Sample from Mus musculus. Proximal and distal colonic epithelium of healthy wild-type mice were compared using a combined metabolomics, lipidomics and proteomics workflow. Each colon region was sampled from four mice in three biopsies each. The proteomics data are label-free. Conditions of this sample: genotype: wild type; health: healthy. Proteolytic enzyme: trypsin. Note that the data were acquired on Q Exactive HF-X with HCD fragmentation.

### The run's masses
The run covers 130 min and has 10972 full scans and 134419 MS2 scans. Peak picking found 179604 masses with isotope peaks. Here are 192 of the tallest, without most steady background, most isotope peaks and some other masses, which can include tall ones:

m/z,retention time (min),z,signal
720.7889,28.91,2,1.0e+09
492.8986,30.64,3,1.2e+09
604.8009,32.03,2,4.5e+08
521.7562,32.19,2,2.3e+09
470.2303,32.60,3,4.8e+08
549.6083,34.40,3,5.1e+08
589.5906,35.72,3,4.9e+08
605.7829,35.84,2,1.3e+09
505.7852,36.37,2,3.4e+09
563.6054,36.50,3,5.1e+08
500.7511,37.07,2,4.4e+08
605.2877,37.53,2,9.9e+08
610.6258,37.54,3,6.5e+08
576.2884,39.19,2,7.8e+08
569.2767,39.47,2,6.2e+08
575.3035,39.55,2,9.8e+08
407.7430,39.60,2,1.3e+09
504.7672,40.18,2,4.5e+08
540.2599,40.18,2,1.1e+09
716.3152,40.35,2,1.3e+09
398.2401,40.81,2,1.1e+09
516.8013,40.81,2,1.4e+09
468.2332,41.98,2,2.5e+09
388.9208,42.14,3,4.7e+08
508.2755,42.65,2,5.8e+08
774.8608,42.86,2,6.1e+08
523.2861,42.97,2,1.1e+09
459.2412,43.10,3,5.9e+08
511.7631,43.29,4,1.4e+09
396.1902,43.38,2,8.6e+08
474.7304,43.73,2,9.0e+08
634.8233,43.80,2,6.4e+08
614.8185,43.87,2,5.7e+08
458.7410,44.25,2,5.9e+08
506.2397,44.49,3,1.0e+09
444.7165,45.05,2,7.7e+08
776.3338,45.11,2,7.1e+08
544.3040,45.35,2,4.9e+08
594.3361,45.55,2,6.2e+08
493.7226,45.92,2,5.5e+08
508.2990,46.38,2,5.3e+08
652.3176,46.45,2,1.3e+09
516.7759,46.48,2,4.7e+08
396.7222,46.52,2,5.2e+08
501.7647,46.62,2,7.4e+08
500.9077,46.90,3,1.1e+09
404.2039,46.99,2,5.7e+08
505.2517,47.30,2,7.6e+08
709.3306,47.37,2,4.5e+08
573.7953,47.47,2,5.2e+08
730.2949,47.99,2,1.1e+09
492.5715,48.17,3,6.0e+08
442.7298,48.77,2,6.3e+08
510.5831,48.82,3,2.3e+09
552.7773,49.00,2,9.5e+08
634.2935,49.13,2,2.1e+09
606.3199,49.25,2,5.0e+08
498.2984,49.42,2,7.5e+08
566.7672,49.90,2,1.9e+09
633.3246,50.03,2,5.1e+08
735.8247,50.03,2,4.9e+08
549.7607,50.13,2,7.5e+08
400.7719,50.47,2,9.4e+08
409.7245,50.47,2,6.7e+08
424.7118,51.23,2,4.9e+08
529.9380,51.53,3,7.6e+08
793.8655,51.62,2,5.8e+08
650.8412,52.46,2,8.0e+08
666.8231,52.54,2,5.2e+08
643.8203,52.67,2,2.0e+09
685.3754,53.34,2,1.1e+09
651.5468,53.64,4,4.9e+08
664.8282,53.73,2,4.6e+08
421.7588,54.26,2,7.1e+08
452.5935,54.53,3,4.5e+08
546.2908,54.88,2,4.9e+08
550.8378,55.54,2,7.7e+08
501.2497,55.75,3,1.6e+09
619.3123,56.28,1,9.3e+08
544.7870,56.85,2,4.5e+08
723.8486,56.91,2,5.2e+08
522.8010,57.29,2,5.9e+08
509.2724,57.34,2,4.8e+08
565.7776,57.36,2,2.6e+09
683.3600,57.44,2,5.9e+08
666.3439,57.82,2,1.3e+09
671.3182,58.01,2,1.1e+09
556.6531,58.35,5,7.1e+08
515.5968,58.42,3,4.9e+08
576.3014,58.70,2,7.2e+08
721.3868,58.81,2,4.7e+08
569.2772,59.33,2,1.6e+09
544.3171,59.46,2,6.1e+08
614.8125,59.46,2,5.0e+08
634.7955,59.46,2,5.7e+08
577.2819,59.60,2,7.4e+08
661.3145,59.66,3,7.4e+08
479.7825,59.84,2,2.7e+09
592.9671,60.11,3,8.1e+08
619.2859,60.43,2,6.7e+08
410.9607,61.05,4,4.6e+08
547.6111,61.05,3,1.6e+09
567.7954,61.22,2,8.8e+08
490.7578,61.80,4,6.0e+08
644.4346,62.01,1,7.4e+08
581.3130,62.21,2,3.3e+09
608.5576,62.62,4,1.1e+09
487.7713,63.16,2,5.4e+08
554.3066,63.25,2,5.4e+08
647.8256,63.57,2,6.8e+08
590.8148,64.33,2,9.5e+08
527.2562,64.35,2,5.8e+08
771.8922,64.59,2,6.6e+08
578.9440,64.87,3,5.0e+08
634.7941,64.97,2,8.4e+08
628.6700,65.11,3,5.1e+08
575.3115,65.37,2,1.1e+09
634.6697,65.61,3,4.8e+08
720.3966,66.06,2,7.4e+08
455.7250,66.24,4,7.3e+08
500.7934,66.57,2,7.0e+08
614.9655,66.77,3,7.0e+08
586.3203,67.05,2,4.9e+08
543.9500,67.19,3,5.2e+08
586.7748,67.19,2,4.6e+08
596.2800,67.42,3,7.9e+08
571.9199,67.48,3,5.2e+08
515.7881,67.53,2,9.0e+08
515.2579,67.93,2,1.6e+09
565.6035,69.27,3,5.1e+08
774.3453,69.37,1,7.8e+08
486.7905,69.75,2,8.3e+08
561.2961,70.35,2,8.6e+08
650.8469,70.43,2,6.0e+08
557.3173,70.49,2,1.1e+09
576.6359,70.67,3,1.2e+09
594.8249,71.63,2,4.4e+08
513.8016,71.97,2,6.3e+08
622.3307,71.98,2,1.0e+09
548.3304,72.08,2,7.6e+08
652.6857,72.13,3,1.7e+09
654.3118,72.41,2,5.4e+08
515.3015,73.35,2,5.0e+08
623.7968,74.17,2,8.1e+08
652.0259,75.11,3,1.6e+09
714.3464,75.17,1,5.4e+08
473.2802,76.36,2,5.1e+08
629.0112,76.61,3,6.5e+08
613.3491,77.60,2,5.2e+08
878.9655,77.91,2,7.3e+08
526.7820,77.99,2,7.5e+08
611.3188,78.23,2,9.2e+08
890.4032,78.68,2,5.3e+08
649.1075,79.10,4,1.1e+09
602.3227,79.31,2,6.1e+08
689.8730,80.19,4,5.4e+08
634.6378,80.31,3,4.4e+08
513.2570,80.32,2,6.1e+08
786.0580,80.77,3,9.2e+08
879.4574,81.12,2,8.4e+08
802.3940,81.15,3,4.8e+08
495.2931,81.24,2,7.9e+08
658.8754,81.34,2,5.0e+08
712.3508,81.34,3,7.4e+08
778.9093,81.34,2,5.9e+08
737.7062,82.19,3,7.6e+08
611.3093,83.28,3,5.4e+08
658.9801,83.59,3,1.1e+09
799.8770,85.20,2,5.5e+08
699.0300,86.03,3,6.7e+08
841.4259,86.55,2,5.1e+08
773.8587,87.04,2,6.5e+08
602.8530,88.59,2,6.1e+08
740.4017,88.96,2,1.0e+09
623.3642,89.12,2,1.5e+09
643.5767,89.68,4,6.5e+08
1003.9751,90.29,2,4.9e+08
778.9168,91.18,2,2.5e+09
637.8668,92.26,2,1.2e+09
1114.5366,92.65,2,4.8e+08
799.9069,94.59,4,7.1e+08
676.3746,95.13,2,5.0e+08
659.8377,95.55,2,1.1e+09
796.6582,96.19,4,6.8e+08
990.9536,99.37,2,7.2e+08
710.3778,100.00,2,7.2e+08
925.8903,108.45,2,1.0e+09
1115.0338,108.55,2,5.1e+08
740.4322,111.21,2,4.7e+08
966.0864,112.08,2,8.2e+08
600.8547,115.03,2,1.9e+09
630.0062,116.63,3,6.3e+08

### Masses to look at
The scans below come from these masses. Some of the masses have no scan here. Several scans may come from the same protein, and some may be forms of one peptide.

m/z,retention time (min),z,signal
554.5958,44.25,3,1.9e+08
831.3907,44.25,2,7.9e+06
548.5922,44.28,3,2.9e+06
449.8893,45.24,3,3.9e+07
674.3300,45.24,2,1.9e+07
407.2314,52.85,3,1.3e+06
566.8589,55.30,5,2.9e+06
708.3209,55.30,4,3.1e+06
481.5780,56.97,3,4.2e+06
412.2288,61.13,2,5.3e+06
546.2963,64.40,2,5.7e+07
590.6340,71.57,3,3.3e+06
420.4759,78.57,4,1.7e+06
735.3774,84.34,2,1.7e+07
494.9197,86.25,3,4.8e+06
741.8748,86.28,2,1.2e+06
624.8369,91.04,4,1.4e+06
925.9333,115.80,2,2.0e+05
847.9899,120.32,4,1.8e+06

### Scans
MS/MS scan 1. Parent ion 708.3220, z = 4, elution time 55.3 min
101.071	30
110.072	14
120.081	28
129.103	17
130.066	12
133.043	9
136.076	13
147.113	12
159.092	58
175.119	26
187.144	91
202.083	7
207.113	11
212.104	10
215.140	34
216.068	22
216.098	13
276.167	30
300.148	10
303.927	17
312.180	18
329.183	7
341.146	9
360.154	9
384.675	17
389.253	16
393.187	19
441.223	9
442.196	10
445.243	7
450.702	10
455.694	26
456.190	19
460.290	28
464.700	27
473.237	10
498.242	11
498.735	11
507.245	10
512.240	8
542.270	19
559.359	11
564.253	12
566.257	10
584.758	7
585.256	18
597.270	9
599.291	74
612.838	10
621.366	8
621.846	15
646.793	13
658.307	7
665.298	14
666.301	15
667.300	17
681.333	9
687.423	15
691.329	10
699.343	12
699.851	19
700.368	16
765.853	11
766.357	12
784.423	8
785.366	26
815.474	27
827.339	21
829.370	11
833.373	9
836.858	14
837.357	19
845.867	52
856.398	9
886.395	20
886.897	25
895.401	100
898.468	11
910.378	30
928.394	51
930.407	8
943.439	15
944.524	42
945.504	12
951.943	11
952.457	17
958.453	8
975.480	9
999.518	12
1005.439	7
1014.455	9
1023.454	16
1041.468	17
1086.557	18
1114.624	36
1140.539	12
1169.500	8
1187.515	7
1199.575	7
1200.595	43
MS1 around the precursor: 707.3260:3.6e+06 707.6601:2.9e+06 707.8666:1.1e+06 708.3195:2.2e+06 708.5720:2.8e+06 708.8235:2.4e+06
Proposed peptides:
- FNAHGDANTIVC[Carbamidomethyl]NTKEDGTWGTEHR	secure
Labelled peaks: 110.072 = immonium H; 120.081 = immonium F; 133.043 = immonium C(cam); 159.092 = immonium W; 175.119 = y1; 187.144 = internal-TI-CO; 215.140 = internal-TI; 216.098 = internal-NT; 300.148 = y5²⁺; 312.180 = y2; 329.183 = internal-NTI; 384.675 = y6-NH3²⁺; 393.187 = y6²⁺; 441.223 = y3; 455.694 = b9-H2O²⁺; 456.190 = b9-NH3²⁺; 464.700 = b9²⁺; 473.237 = internal-NTKE; 512.240 = b10-H2O²⁺; 542.270 = y4; 564.253 = y14³⁺; 585.256 = y10-H2O²⁺; 597.270 = y15³⁺; 599.291 = y5; 658.307 = y11²⁺; 765.853 = y13²⁺; 766.357 = y13²⁺+i; 785.366 = y6; 827.339 = b8; 833.373 = y22³⁺; 836.858 = y14-H2O²⁺; 837.357 = y14-NH3²⁺; 845.867 = y14²⁺; 886.395 = y15-H2O²⁺; 886.897 = b16²⁺; 895.401 = y15²⁺; 910.378 = b9-H2O; 928.394 = b9; 943.439 = y8; 951.943 = y16²⁺; 1014.455 = b19-H2O²⁺; 1023.454 = b19²⁺; 1041.468 = b10; 1140.539 = b11; 1169.500 = y10-H2O; 1187.515 = y10

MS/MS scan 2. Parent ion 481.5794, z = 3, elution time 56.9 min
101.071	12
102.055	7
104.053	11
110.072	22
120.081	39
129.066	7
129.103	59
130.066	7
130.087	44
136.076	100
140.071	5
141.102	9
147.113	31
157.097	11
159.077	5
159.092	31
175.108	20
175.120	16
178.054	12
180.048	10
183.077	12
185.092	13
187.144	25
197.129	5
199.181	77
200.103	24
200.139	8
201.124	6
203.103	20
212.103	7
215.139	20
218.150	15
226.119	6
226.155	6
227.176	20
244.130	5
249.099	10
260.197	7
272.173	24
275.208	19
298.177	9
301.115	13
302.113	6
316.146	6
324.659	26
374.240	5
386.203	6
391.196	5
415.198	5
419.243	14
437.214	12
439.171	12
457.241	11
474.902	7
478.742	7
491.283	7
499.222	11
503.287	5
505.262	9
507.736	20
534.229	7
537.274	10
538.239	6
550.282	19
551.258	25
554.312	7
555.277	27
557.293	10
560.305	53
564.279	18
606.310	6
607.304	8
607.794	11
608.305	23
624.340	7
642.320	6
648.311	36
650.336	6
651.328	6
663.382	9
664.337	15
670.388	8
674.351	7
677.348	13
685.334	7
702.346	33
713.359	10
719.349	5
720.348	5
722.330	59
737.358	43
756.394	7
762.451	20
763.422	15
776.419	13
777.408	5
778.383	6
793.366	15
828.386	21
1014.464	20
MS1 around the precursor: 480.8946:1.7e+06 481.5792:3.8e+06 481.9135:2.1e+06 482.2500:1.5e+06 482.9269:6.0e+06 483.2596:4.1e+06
Proposed peptides:
- TTIIWDAHTGEAK	secure
Labelled peaks: 102.055 = immonium E; 110.072 = immonium H; 129.103 = y1-H2O; 130.087 = y1-NH3; 147.113 = y1; 159.092 = immonium W; 175.108 = a2; 185.092 = b2-H2O; 200.139 = y2-H2O; 201.124 = y2-NH3; 203.103 = b2; 218.150 = y2; 244.130 = y5-H2O²⁺; 298.177 = b3-H2O; 386.203 = y4-H2O; 415.198 = internal-IWD; 499.222 = y9-NH3²⁺; 505.262 = y5; 507.736 = y9²⁺; 555.277 = y10-H2O²⁺; 564.279 = y10²⁺; 642.320 = y6; 713.359 = y7; 828.386 = y8; 1014.464 = y9
Probably co-isolated: RYVMGDAPNFDR (3+, m/z 480.90): 175.120 = y1; 419.243 = b3; 437.214 = y3; 550.282 = b4; 551.258 = y4; 607.304 = b5; 648.311 = y5; 719.349 = y6; 722.330 = b6; 793.366 = b7

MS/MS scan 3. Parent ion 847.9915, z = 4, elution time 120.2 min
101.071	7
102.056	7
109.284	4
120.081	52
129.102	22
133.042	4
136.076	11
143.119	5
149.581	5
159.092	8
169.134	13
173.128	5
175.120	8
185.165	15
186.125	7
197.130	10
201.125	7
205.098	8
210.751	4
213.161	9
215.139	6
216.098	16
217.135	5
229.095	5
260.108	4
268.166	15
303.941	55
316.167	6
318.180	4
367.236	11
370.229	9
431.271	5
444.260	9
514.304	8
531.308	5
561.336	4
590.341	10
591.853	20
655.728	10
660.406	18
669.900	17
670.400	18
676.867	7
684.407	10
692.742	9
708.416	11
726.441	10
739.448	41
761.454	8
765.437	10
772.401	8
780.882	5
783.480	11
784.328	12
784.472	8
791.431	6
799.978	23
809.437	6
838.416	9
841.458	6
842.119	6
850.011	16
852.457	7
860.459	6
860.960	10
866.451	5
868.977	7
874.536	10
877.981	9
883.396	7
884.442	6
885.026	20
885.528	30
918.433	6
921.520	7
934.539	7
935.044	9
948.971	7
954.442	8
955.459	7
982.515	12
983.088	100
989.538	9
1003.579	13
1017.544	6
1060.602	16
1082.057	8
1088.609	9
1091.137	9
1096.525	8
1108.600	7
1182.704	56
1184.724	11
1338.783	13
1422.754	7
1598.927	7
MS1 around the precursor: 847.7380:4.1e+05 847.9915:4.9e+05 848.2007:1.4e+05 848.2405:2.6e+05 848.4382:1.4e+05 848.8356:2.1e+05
Proposed peptides:
- VLGKYVTLEGFSQPVAVFLGVPFAKPPLGSLR picked at isotope +2	probable
Labelled peaks: 101.071 = immonium Q; 102.056 = immonium E; 120.081 = immonium F; 136.076 = immonium Y; 169.134 = internal-PV-CO; 173.128 = internal-VT-CO; 175.120 = y1; 185.165 = a2; 186.125 = internal-GK; 197.130 = internal-PV; 201.125 = internal-VT; 205.098 = internal-GF; 213.161 = b2; 215.139 = internal-TL; 216.098 = internal-SQ; 268.166 = internal-PVA; 316.167 = internal-PFA; 318.180 = internal-AVF; 367.236 = internal-PVAV; 370.229 = y7²⁺; 444.260 = internal-PFAK; 514.304 = internal-PVAVF; 561.336 = b5; 591.853 = y11²⁺; 655.728 = y19³⁺; 660.406 = b6; 669.900 = y13²⁺; 670.400 = y13²⁺+i; 726.441 = y14²⁺; 739.448 = y7; 761.454 = b7; 799.978 = y15²⁺; 874.536 = b8; 885.026 = y17²⁺; 885.528 = y17²⁺+i; 983.088 = y19²⁺; 1003.579 = b9; 1060.602 = b10; 1182.704 = y11; 1338.783 = y13; 1422.754 = b13; 1598.927 = y15

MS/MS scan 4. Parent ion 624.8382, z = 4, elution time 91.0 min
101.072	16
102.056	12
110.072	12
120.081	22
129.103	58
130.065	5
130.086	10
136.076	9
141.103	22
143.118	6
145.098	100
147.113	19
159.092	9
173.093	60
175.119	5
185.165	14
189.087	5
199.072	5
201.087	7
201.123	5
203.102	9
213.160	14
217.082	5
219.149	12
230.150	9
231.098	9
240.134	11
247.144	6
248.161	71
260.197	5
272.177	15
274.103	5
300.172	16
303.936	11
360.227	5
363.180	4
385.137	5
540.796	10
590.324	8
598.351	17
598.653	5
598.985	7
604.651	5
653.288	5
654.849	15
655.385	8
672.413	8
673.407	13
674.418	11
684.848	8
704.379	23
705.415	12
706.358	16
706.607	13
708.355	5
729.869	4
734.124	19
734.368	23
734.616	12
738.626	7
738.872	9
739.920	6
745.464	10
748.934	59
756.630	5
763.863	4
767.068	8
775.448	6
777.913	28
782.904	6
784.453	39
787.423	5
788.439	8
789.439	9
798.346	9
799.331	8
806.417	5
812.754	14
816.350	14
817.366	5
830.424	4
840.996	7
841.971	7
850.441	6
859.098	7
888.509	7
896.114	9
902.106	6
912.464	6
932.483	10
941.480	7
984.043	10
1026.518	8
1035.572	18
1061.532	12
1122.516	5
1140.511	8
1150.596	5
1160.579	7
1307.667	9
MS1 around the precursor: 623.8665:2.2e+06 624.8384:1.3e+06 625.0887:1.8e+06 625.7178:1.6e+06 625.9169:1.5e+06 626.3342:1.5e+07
Proposed peptides:
- IWTEDGNLASTLGQHKGPIFALK	probable
Labelled peaks: 101.072 = immonium Q; 102.056 = immonium E; 110.072 = immonium H; 120.081 = immonium F; 129.103 = y1-H2O; 130.086 = y1-NH3; 147.113 = y1; 159.092 = immonium W; 260.197 = y2; 272.177 = a2; 300.172 = b2; 598.351 = y11²⁺; 705.415 = y13²⁺; 739.920 = y14-H2O²⁺; 745.464 = y7; 748.934 = y14²⁺; 775.448 = y15-H2O²⁺; 784.453 = y15²⁺; 798.346 = b7-H2O; 799.331 = b7-NH3; 816.350 = b7; 840.996 = y16²⁺; 984.043 = y19²⁺

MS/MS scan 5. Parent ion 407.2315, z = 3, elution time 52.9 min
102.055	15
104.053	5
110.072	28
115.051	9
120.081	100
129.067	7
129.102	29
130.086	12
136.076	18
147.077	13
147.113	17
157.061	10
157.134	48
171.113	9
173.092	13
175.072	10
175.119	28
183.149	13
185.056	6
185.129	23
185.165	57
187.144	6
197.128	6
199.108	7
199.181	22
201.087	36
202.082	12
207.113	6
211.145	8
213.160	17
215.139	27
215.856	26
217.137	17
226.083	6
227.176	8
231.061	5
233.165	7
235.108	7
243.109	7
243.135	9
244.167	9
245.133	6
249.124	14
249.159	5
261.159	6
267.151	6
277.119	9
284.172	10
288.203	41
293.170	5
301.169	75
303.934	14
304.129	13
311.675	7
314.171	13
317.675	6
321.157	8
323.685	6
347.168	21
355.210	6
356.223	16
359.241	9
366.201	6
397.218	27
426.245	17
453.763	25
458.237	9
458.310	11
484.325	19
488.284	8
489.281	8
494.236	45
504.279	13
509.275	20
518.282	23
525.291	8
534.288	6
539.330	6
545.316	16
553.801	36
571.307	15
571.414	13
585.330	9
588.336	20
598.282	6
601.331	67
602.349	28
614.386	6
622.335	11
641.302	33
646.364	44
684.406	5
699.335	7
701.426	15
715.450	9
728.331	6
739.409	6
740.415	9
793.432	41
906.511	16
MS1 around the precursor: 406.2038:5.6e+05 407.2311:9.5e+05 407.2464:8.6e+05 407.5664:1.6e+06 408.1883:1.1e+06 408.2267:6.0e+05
Proposed peptides:
- LAELFTNQRK	secure
Labelled peaks: 102.055 = immonium E; 120.081 = immonium F; 129.102 = y1-H2O; 130.086 = y1-NH3; 147.113 = y1; 157.134 = a2; 185.129 = b2; 314.171 = b3; 323.685 = y5²⁺; 397.218 = y6²⁺; 453.763 = y7²⁺; 509.275 = y8-H2O²⁺; 518.282 = y8²⁺; 545.316 = y4; 553.801 = y9²⁺; 646.364 = y5; 793.432 = y6; 906.511 = y7
Probably co-isolated: SNFEEALAAHK (3+, m/z 406.20): 202.082 = b2; 284.172 = y2; 355.210 = y3; 426.245 = y4; 539.330 = y5; 739.409 = y7

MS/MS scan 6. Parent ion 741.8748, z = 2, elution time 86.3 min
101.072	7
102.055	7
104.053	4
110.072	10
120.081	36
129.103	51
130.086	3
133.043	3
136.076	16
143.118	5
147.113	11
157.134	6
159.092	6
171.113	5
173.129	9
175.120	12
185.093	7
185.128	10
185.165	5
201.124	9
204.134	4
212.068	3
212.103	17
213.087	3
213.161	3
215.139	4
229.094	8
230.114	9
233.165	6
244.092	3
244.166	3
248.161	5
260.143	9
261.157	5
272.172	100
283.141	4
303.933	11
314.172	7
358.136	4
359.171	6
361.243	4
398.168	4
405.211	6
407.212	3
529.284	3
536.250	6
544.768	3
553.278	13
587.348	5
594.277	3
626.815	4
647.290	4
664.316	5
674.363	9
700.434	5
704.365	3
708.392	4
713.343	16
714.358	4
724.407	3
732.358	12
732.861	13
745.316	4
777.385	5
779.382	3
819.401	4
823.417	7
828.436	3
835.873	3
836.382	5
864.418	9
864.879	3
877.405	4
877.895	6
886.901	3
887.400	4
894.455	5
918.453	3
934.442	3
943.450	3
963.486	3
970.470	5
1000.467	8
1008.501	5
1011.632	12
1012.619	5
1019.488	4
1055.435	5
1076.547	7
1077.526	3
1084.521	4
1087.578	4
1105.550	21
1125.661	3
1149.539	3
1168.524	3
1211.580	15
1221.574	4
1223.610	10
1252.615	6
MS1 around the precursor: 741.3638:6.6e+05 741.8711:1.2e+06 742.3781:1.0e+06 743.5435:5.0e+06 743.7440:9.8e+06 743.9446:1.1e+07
Proposed peptides:
- MKFGTVDFLGDPR	secure
Labelled peaks: 104.053 = immonium M; 120.081 = immonium F; 175.120 = y1; 260.143 = b2; 272.172 = y2; 405.211 = internal-FGTV; 407.212 = b3; 779.382 = b7; 819.401 = y7; 1076.547 = y10; 1211.580 = b11; 1223.610 = y11

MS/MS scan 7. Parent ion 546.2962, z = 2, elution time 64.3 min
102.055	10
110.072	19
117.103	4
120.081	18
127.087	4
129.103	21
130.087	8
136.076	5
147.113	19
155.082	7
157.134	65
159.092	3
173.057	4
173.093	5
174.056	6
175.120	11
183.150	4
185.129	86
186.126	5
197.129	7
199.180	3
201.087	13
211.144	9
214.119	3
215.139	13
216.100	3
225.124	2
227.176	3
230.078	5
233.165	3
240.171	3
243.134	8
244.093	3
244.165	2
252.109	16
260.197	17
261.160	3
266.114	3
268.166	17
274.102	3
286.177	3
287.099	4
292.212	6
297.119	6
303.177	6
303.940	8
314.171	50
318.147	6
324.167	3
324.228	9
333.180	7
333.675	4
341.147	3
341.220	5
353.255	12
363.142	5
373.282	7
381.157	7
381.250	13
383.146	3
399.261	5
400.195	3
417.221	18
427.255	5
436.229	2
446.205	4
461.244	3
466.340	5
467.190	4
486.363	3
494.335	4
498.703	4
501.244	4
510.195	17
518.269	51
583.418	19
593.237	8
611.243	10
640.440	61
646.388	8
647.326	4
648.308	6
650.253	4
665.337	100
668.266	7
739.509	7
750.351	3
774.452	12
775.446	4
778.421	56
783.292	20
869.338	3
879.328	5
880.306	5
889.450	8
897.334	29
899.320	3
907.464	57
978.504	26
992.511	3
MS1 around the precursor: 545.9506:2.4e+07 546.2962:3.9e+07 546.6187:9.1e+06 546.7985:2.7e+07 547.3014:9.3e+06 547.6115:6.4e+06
Compared with scan 5, the neutral mass is about 128.09 Da lighter. Shared peaks include scan 5's b2 and b3. Moved by the same mass: scan 5's y4 to 417.221 (y3 here), y5 to 518.269 (y4 here), y6 to 665.337 (y5 here), y7 to 778.421 (y6 here).
Proposed peptides:
- LAELFTNQR	secure
Labelled peaks: 102.055 = immonium E; 120.081 = immonium F; 157.134 = a2; 173.093 = internal-AE-CO; 175.120 = y1; 185.129 = b2; 201.087 = internal-AE; 215.139 = internal-EL-CO; 216.100 = internal-TN; 225.124 = internal-EL-H2O; 233.165 = internal-LF-CO; 243.134 = internal-EL; 261.160 = internal-LF; 286.177 = a3; 303.177 = y2; 314.171 = b3; 324.167 = y5-H2O²⁺; 399.261 = a4; 400.195 = y3-NH3; 417.221 = y3; 427.255 = b4; 461.244 = internal-AELF; 501.244 = y4-NH3; 518.269 = y4; 647.326 = y5-H2O; 648.308 = y5-NH3; 665.337 = y5; 778.421 = y6; 889.450 = y7-H2O; 907.464 = y7; 978.504 = y8

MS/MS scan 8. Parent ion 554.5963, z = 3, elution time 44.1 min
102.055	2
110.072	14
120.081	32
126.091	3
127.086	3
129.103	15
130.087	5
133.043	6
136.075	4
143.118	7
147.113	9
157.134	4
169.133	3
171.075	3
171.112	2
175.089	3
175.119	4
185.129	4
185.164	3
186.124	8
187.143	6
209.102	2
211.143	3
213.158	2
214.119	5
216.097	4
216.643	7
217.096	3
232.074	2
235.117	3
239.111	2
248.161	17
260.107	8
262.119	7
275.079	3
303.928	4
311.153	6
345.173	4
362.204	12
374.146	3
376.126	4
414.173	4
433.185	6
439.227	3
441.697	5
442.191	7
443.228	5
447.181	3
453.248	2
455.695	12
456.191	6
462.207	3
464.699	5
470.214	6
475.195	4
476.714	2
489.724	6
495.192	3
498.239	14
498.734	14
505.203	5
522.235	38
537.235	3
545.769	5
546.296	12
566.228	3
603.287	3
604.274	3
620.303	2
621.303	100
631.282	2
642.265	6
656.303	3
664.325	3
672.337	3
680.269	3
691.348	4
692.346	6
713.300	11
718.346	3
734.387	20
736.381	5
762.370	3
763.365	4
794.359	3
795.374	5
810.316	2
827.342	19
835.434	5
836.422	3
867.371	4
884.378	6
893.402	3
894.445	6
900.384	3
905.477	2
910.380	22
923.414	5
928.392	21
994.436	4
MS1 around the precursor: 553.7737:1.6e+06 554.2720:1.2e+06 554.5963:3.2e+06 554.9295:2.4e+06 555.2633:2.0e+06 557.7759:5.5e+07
Against scan 1, the neutral mass is about 1168.49 Da lighter. Recurring here: that scan's b8, b9 and b9²⁺. Shifted by that mass, divided by the ion's charge: that scan's y15²⁺ to 311.153 (y5²⁺ here).
Proposed peptides:
- FNAHGDANTIVC[Carbamidomethyl]NTK	secure
Labelled peaks: 110.072 = immonium H; 120.081 = immonium F; 129.103 = y1-H2O; 130.087 = y1-NH3; 133.043 = immonium C(cam); 147.113 = y1; 185.164 = internal-IV-CO; 209.102 = internal-AH; 213.158 = internal-IV; 216.097 = internal-NT; 248.161 = y2; 260.107 = internal-VC[Carbamidomethyl]; 262.119 = b2; 275.079 = internal-C[Carbamidomethyl]N; 311.153 = y5²⁺; 345.173 = y3-NH3; 362.204 = y3; 376.126 = internal-C[Carbamidomethyl]NT; 414.173 = b8²⁺; 455.695 = b9-H2O²⁺; 456.191 = b9-NH3²⁺; 464.699 = b9²⁺; 470.214 = b4; 475.195 = internal-VC[Carbamidomethyl]NT; 505.203 = y4-NH3; 522.235 = y4; 603.287 = y5-H2O; 604.274 = y5-NH3; 621.303 = y5; 642.265 = b6; 656.303 = y12-H2O²⁺; 713.300 = b7; 734.387 = y6; 810.316 = b8-NH3; 827.342 = b8; 835.434 = y7; 910.380 = b9-H2O; 928.392 = b9

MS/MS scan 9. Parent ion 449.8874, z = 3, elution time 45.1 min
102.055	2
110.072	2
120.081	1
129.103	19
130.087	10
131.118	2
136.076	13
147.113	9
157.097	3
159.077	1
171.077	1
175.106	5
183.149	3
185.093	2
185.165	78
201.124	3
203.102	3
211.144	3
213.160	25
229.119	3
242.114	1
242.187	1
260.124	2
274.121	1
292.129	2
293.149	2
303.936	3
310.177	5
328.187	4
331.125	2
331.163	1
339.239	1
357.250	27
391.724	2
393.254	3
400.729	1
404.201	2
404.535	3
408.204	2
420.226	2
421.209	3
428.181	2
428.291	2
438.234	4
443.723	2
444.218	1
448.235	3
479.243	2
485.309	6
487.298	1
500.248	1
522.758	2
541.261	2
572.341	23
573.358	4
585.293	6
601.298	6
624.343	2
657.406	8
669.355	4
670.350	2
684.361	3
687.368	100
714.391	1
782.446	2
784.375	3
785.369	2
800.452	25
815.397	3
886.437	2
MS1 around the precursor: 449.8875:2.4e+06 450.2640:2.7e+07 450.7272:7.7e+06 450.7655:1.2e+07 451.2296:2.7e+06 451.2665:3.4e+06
Proposed peptides:
- TTTSAAMVHC[Carbamidomethyl]LR	probable
Labelled peaks: 110.072 = immonium H; 175.106 = a2; 185.093 = b2-H2O; 203.102 = b2; 293.149 = y4²⁺; 408.204 = y6²⁺; 443.723 = y7²⁺; 448.235 = y3; 479.243 = y8²⁺; 522.758 = y9²⁺; 585.293 = y4; 684.361 = y5; 815.397 = y6; 886.437 = y7

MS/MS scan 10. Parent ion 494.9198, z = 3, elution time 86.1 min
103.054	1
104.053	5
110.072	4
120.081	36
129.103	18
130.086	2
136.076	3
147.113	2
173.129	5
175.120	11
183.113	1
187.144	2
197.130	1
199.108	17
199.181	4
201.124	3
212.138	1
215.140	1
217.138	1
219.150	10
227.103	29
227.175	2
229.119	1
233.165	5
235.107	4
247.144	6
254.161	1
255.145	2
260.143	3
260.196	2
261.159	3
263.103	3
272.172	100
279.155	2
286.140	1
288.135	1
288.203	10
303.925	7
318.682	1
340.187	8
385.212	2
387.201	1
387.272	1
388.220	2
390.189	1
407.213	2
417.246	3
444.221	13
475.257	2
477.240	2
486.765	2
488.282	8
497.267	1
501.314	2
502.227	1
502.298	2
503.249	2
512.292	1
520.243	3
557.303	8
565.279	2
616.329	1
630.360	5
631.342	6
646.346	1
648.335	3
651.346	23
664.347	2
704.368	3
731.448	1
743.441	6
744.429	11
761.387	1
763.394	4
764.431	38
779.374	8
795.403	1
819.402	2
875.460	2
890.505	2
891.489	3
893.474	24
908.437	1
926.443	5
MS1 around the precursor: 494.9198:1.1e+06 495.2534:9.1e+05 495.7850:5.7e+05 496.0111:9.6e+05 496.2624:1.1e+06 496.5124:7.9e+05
The same neutral mass as scan 6, at another charge and at about the same time. The peaks in common include scan 6's b2, b3, b7, y1, y2 and y7.
Proposed peptides:
- MKFGTVDFLGDPR	secure
Labelled peaks: 104.053 = immonium M; 120.081 = immonium F; 175.120 = y1; 254.161 = y2-H2O; 255.145 = y2-NH3; 260.143 = b2; 272.172 = y2; 279.155 = y5²⁺; 286.140 = internal-LGD; 387.201 = y3; 390.189 = b7²⁺; 407.213 = b3; 444.221 = y4; 475.257 = internal-VDFL; 557.303 = y5; 565.279 = b5; 664.347 = b6; 704.368 = y6; 779.374 = b7; 819.402 = y7; 908.437 = b8-H2O; 926.443 = b8

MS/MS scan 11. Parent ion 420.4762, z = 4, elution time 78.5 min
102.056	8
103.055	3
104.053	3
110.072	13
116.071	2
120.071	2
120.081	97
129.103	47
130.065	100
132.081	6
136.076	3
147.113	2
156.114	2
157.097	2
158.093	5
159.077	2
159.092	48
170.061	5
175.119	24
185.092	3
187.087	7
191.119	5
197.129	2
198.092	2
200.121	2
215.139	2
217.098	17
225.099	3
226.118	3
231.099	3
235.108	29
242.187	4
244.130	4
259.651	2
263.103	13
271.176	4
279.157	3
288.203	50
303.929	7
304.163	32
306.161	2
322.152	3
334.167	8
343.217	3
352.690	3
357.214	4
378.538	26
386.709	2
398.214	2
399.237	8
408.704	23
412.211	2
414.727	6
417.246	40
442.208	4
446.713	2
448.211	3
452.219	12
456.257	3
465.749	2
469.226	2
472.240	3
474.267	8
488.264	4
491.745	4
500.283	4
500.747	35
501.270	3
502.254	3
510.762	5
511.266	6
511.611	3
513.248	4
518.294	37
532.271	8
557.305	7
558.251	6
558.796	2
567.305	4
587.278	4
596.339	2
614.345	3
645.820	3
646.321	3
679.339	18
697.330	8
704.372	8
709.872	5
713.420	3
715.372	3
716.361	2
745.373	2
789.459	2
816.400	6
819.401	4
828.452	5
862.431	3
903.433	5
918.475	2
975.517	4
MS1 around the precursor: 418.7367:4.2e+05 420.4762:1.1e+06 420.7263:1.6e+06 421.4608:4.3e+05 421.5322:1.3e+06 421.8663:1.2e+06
Proposed peptides:
- LKDKEVDFWTELR	secure
Labelled peaks: 102.056 = immonium E; 120.081 = immonium F; 158.093 = y1-NH3; 159.092 = immonium W; 175.119 = y1; 200.121 = y3-H2O²⁺; 242.187 = b2; 259.651 = y4²⁺; 271.176 = y2-NH3; 288.203 = y2; 352.690 = y5²⁺; 357.214 = b3; 399.237 = y3-H2O; 414.727 = b7²⁺; 417.246 = y3; 472.240 = internal-DKEV; 488.264 = b8²⁺; 500.283 = y4-H2O; 501.270 = y4-NH3; 518.294 = y4; 596.339 = b5-H2O; 614.345 = b5; 704.372 = y5; 713.420 = b6; 828.452 = b7; 975.517 = b8

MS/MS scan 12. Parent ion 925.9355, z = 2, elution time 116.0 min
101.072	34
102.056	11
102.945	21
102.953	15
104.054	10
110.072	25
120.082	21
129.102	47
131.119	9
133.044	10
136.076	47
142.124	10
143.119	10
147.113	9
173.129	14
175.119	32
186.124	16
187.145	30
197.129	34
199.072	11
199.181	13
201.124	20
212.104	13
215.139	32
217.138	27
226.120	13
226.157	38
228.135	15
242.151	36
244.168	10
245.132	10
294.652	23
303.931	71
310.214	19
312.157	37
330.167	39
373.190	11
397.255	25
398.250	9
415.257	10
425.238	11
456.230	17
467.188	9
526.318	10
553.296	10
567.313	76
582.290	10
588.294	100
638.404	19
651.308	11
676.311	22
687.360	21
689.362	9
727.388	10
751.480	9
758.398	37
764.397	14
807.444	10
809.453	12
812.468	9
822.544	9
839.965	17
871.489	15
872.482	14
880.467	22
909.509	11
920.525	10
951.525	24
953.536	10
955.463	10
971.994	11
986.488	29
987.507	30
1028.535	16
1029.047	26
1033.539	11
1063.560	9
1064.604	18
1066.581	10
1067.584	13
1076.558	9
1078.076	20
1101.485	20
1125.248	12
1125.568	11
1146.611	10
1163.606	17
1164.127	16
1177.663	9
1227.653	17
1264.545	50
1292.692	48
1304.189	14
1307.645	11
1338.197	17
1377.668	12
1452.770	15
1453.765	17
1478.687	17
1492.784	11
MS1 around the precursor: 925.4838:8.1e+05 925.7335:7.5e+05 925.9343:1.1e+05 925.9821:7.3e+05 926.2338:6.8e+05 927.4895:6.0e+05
Proposed peptides:
- MLQTLYDYFWWER	probable
Labelled peaks: 101.072 = immonium Q; 102.056 = immonium E; 104.054 = immonium M; 120.082 = immonium F; 136.076 = immonium Y; 175.119 = y1; 217.138 = a2; 245.132 = b2; 373.190 = b3; 456.230 = b4-H2O; 676.311 = y4; 1101.485 = y7; 1264.545 = y8; 1478.687 = y10

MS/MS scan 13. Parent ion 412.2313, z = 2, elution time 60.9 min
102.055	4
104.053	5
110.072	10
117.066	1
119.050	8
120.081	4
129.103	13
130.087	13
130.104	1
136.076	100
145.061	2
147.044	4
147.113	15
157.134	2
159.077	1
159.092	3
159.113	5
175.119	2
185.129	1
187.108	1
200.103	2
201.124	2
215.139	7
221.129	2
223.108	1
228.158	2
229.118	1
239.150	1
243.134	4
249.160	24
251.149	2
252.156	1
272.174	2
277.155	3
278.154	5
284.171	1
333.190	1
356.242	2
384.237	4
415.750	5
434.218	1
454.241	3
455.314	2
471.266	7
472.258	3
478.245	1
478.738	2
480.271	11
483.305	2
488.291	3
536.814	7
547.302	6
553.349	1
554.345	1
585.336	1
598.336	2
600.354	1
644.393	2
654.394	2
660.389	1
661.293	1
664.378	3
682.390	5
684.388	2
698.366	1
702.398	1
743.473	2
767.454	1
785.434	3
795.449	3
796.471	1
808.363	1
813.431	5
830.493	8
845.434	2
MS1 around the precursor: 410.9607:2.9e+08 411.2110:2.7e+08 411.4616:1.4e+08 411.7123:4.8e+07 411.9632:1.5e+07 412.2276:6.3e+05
Proposed peptides:
- YLLESAK	uncertain
Labelled peaks: 102.055 = immonium E; 129.103 = y1-H2O; 130.087 = y1-NH3; 136.076 = immonium Y; 147.113 = y1; 159.077 = internal-SA; 201.124 = y2-NH3; 215.139 = internal-LE-CO; 243.134 = internal-LE; 249.160 = a2; 277.155 = b2; 434.218 = y4; 547.302 = y5; 660.389 = y6

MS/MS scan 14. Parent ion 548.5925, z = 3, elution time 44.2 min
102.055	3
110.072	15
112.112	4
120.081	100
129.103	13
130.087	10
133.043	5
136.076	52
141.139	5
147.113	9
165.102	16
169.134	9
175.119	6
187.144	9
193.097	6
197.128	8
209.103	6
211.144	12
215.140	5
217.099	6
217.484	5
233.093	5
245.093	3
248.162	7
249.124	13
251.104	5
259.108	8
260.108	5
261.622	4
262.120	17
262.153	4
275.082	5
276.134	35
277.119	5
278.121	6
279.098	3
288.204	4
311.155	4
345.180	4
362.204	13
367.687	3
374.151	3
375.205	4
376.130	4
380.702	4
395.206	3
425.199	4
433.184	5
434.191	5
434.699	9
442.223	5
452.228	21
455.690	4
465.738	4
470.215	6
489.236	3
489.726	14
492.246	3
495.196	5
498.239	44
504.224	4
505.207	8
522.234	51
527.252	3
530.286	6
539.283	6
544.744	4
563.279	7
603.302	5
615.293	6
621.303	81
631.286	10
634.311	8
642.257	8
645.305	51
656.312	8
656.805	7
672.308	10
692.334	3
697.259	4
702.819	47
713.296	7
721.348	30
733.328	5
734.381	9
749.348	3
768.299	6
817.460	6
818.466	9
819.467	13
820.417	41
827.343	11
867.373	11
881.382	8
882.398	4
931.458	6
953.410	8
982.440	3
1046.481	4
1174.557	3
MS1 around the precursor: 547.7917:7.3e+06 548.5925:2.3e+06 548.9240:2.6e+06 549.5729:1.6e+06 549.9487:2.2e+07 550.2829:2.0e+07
Compared with scan 8, the neutral mass is about 18.01 Da lighter. Shared peaks include that scan's b8, y1, y2, y3, y4, y5, y5²⁺ and y6. Moved by the same mass, divided by the ion's charge: scan 8's b9²⁺ to 455.690.
Proposed peptides:
- FNAHGDANT[Dehydrated]IVC[Carbamidomethyl]NTK	probable
Labelled peaks: 110.072 = immonium H; 120.081 = immonium F; 129.103 = y1-H2O; 130.087 = y1-NH3; 133.043 = immonium C(cam); 147.113 = y1; 245.093 = b2-NH3; 248.162 = y2; 261.622 = y4²⁺; 262.120 = b2; 311.155 = y5²⁺; 345.180 = y3-NH3; 362.204 = y3; 374.151 = internal-VC[Carbamidomethyl]N; 376.130 = internal-C[Carbamidomethyl]NT; 442.223 = a4; 455.690 = b9²⁺; 470.215 = b4; 504.224 = y4-H2O; 505.207 = y4-NH3; 522.234 = y4; 603.302 = y5-H2O; 621.303 = y5; 642.257 = b6; 656.312 = y12²⁺; 713.296 = b7; 734.381 = y6; 827.343 = b8; 931.458 = y8; 1174.557 = y11

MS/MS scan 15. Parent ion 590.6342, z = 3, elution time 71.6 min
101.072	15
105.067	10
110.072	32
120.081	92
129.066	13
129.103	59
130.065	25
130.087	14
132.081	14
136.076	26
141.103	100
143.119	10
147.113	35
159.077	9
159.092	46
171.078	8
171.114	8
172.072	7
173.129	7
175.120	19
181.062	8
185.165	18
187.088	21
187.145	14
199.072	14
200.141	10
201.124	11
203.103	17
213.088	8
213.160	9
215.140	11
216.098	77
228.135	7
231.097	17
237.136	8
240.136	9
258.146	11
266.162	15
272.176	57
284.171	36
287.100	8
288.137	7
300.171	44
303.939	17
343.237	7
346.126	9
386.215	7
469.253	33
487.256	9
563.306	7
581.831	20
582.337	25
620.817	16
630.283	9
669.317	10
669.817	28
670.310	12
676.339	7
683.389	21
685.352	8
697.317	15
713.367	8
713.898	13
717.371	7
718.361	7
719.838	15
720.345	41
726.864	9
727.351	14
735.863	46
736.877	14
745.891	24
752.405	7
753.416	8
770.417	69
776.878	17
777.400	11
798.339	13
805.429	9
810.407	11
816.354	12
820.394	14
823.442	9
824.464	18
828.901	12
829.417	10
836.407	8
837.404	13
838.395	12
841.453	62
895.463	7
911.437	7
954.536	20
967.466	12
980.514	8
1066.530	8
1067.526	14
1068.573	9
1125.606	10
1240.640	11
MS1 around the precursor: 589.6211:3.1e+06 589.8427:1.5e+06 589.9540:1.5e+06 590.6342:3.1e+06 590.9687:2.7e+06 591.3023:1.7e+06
Against scan 4, the neutral mass is about 726.44 Da lighter. Recurring here: that scan's b2, b7 and y1. Shifted by that mass, divided by the ion's charge: scan 4's y19²⁺ to 620.817 (y12²⁺ here).
Proposed peptides:
- IWTEDGNLASTLGQHK	secure
Labelled peaks: 101.072 = immonium Q; 110.072 = immonium H; 129.103 = y1-H2O; 130.087 = y1-NH3; 147.113 = y1; 159.092 = immonium W; 266.162 = y2-H2O; 272.176 = a2; 284.171 = y2; 287.100 = internal-DGN; 300.171 = b2; 346.126 = internal-TED; 469.253 = y4; 563.306 = y11²⁺; 582.337 = y5; 620.817 = y12²⁺; 676.339 = y13-H2O²⁺; 683.389 = y6; 726.864 = y14-H2O²⁺; 727.351 = y14-NH3²⁺; 735.863 = y14²⁺; 752.405 = y7-H2O; 770.417 = y7; 798.339 = b7-H2O; 816.354 = b7; 820.394 = y15-NH3²⁺; 823.442 = y8-H2O; 828.901 = y15²⁺; 841.453 = y8; 911.437 = b8-H2O; 954.536 = y9; 1068.573 = y10; 1125.606 = y11; 1240.640 = y12

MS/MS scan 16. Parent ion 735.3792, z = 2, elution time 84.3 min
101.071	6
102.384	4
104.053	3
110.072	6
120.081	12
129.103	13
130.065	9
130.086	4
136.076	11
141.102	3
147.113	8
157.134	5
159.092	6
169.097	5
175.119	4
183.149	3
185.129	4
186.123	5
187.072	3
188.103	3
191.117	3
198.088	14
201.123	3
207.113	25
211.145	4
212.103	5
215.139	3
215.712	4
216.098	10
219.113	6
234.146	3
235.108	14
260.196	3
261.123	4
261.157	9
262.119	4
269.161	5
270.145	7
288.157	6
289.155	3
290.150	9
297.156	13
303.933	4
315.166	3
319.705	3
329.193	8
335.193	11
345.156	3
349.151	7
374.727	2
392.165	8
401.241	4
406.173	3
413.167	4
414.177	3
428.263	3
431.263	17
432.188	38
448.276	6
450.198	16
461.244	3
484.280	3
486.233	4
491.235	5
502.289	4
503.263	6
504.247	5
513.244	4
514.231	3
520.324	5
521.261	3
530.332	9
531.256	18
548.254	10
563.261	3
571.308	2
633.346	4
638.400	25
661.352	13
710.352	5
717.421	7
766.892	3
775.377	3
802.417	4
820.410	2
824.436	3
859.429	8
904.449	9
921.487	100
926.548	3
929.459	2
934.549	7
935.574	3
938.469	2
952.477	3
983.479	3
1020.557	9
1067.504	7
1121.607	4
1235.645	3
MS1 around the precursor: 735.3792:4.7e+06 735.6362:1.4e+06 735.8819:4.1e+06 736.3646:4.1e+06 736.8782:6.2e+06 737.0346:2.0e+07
Proposed peptides:
- SFNTVPYMVGINK	secure
Labelled peaks: 104.053 = immonium M; 120.081 = immonium F; 129.103 = y1-H2O; 130.086 = y1-NH3; 136.076 = immonium Y; 147.113 = y1; 188.103 = internal-NT-CO; 198.088 = internal-NT-H2O; 201.123 = internal-TV; 207.113 = a2; 216.098 = internal-NT; 235.108 = b2; 261.123 = internal-PY; 261.157 = y2; 262.119 = internal-FN; 297.156 = internal-NTV-H2O; 315.166 = internal-NTV; 349.151 = b3; 392.165 = internal-PYM; 431.263 = y4; 432.188 = b4-H2O; 450.198 = b4; 461.244 = y8²⁺; 491.235 = internal-VPYM; 530.332 = y5; 531.256 = b5-H2O; 548.254 = internal-PYMVG; 824.436 = y7; 921.487 = y8; 1020.557 = y9; 1121.607 = y10; 1235.645 = y11

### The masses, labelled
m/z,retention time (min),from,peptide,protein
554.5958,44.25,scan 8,FNAHGDANTIVC[Carbamidomethyl]NTK,Lgals1
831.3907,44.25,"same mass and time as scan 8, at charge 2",FNAHGDANTIVC[Carbamidomethyl]NTK,Lgals1
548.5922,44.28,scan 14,FNAHGDANT[Dehydrated]IVC[Carbamidomethyl]NTK,Lgals1
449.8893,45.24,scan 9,TTTSAAMVHC[Carbamidomethyl]LR,Ces1
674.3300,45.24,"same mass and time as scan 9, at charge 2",TTTSAAMVHC[Carbamidomethyl]LR,Ces1
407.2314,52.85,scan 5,LAELFTNQRK,Ces1
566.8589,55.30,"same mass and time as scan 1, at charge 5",FNAHGDANTIVC[Carbamidomethyl]NTKEDGTWGTEHR,Lgals1
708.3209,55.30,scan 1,FNAHGDANTIVC[Carbamidomethyl]NTKEDGTWGTEHR,Lgals1
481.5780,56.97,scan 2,TTIIWDAHTGEAK,Tbl1x (or a close relative)
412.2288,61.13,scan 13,YLLESAK (uncertain),"Cers2, if the peptide is right"
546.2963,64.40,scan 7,LAELFTNQR,Ces1
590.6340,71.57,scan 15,IWTEDGNLASTLGQHK,Tbl1x
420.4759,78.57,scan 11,LKDKEVDFWTELR,Ces1
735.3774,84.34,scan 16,SFNTVPYMVGINK,Ces1
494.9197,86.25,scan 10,MKFGTVDFLGDPR,Ces1
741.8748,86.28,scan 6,MKFGTVDFLGDPR,Ces1
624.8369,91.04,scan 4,IWTEDGNLASTLGQHKGPIFALK,Tbl1x
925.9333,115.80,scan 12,MLQTLYDYFWWER,Cers2
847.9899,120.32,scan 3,VLGKYVTLEGFSQPVAVFLGVPFAKPPLGSLR picked at isotope +2,Ces1

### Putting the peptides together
- Scans 1, 8 and 14: 2 peptides of Galectin-1 (Lgals1, P16045). These scans cover residues 50-74 of its 135 residues.
- Scans 2, 4 and 15: 3 peptides of F-box-like/WD repeat-containing protein TBL1X (Tbl1x, Q9QXE7). These scans cover residues 264-286 and 302-314 of its 527 residues. 1 of the peptides could also come from a close relative.
- Scans 3, 5, 6, 7, 9, 10, 11 and 16: 7 peptides of Liver carboxylesterase 1 (Ces1, Q8VCC2). These scans cover residues 33-64, 97-106, 275-286, 300-312, 339-351 and 537-549 of its 565 residues.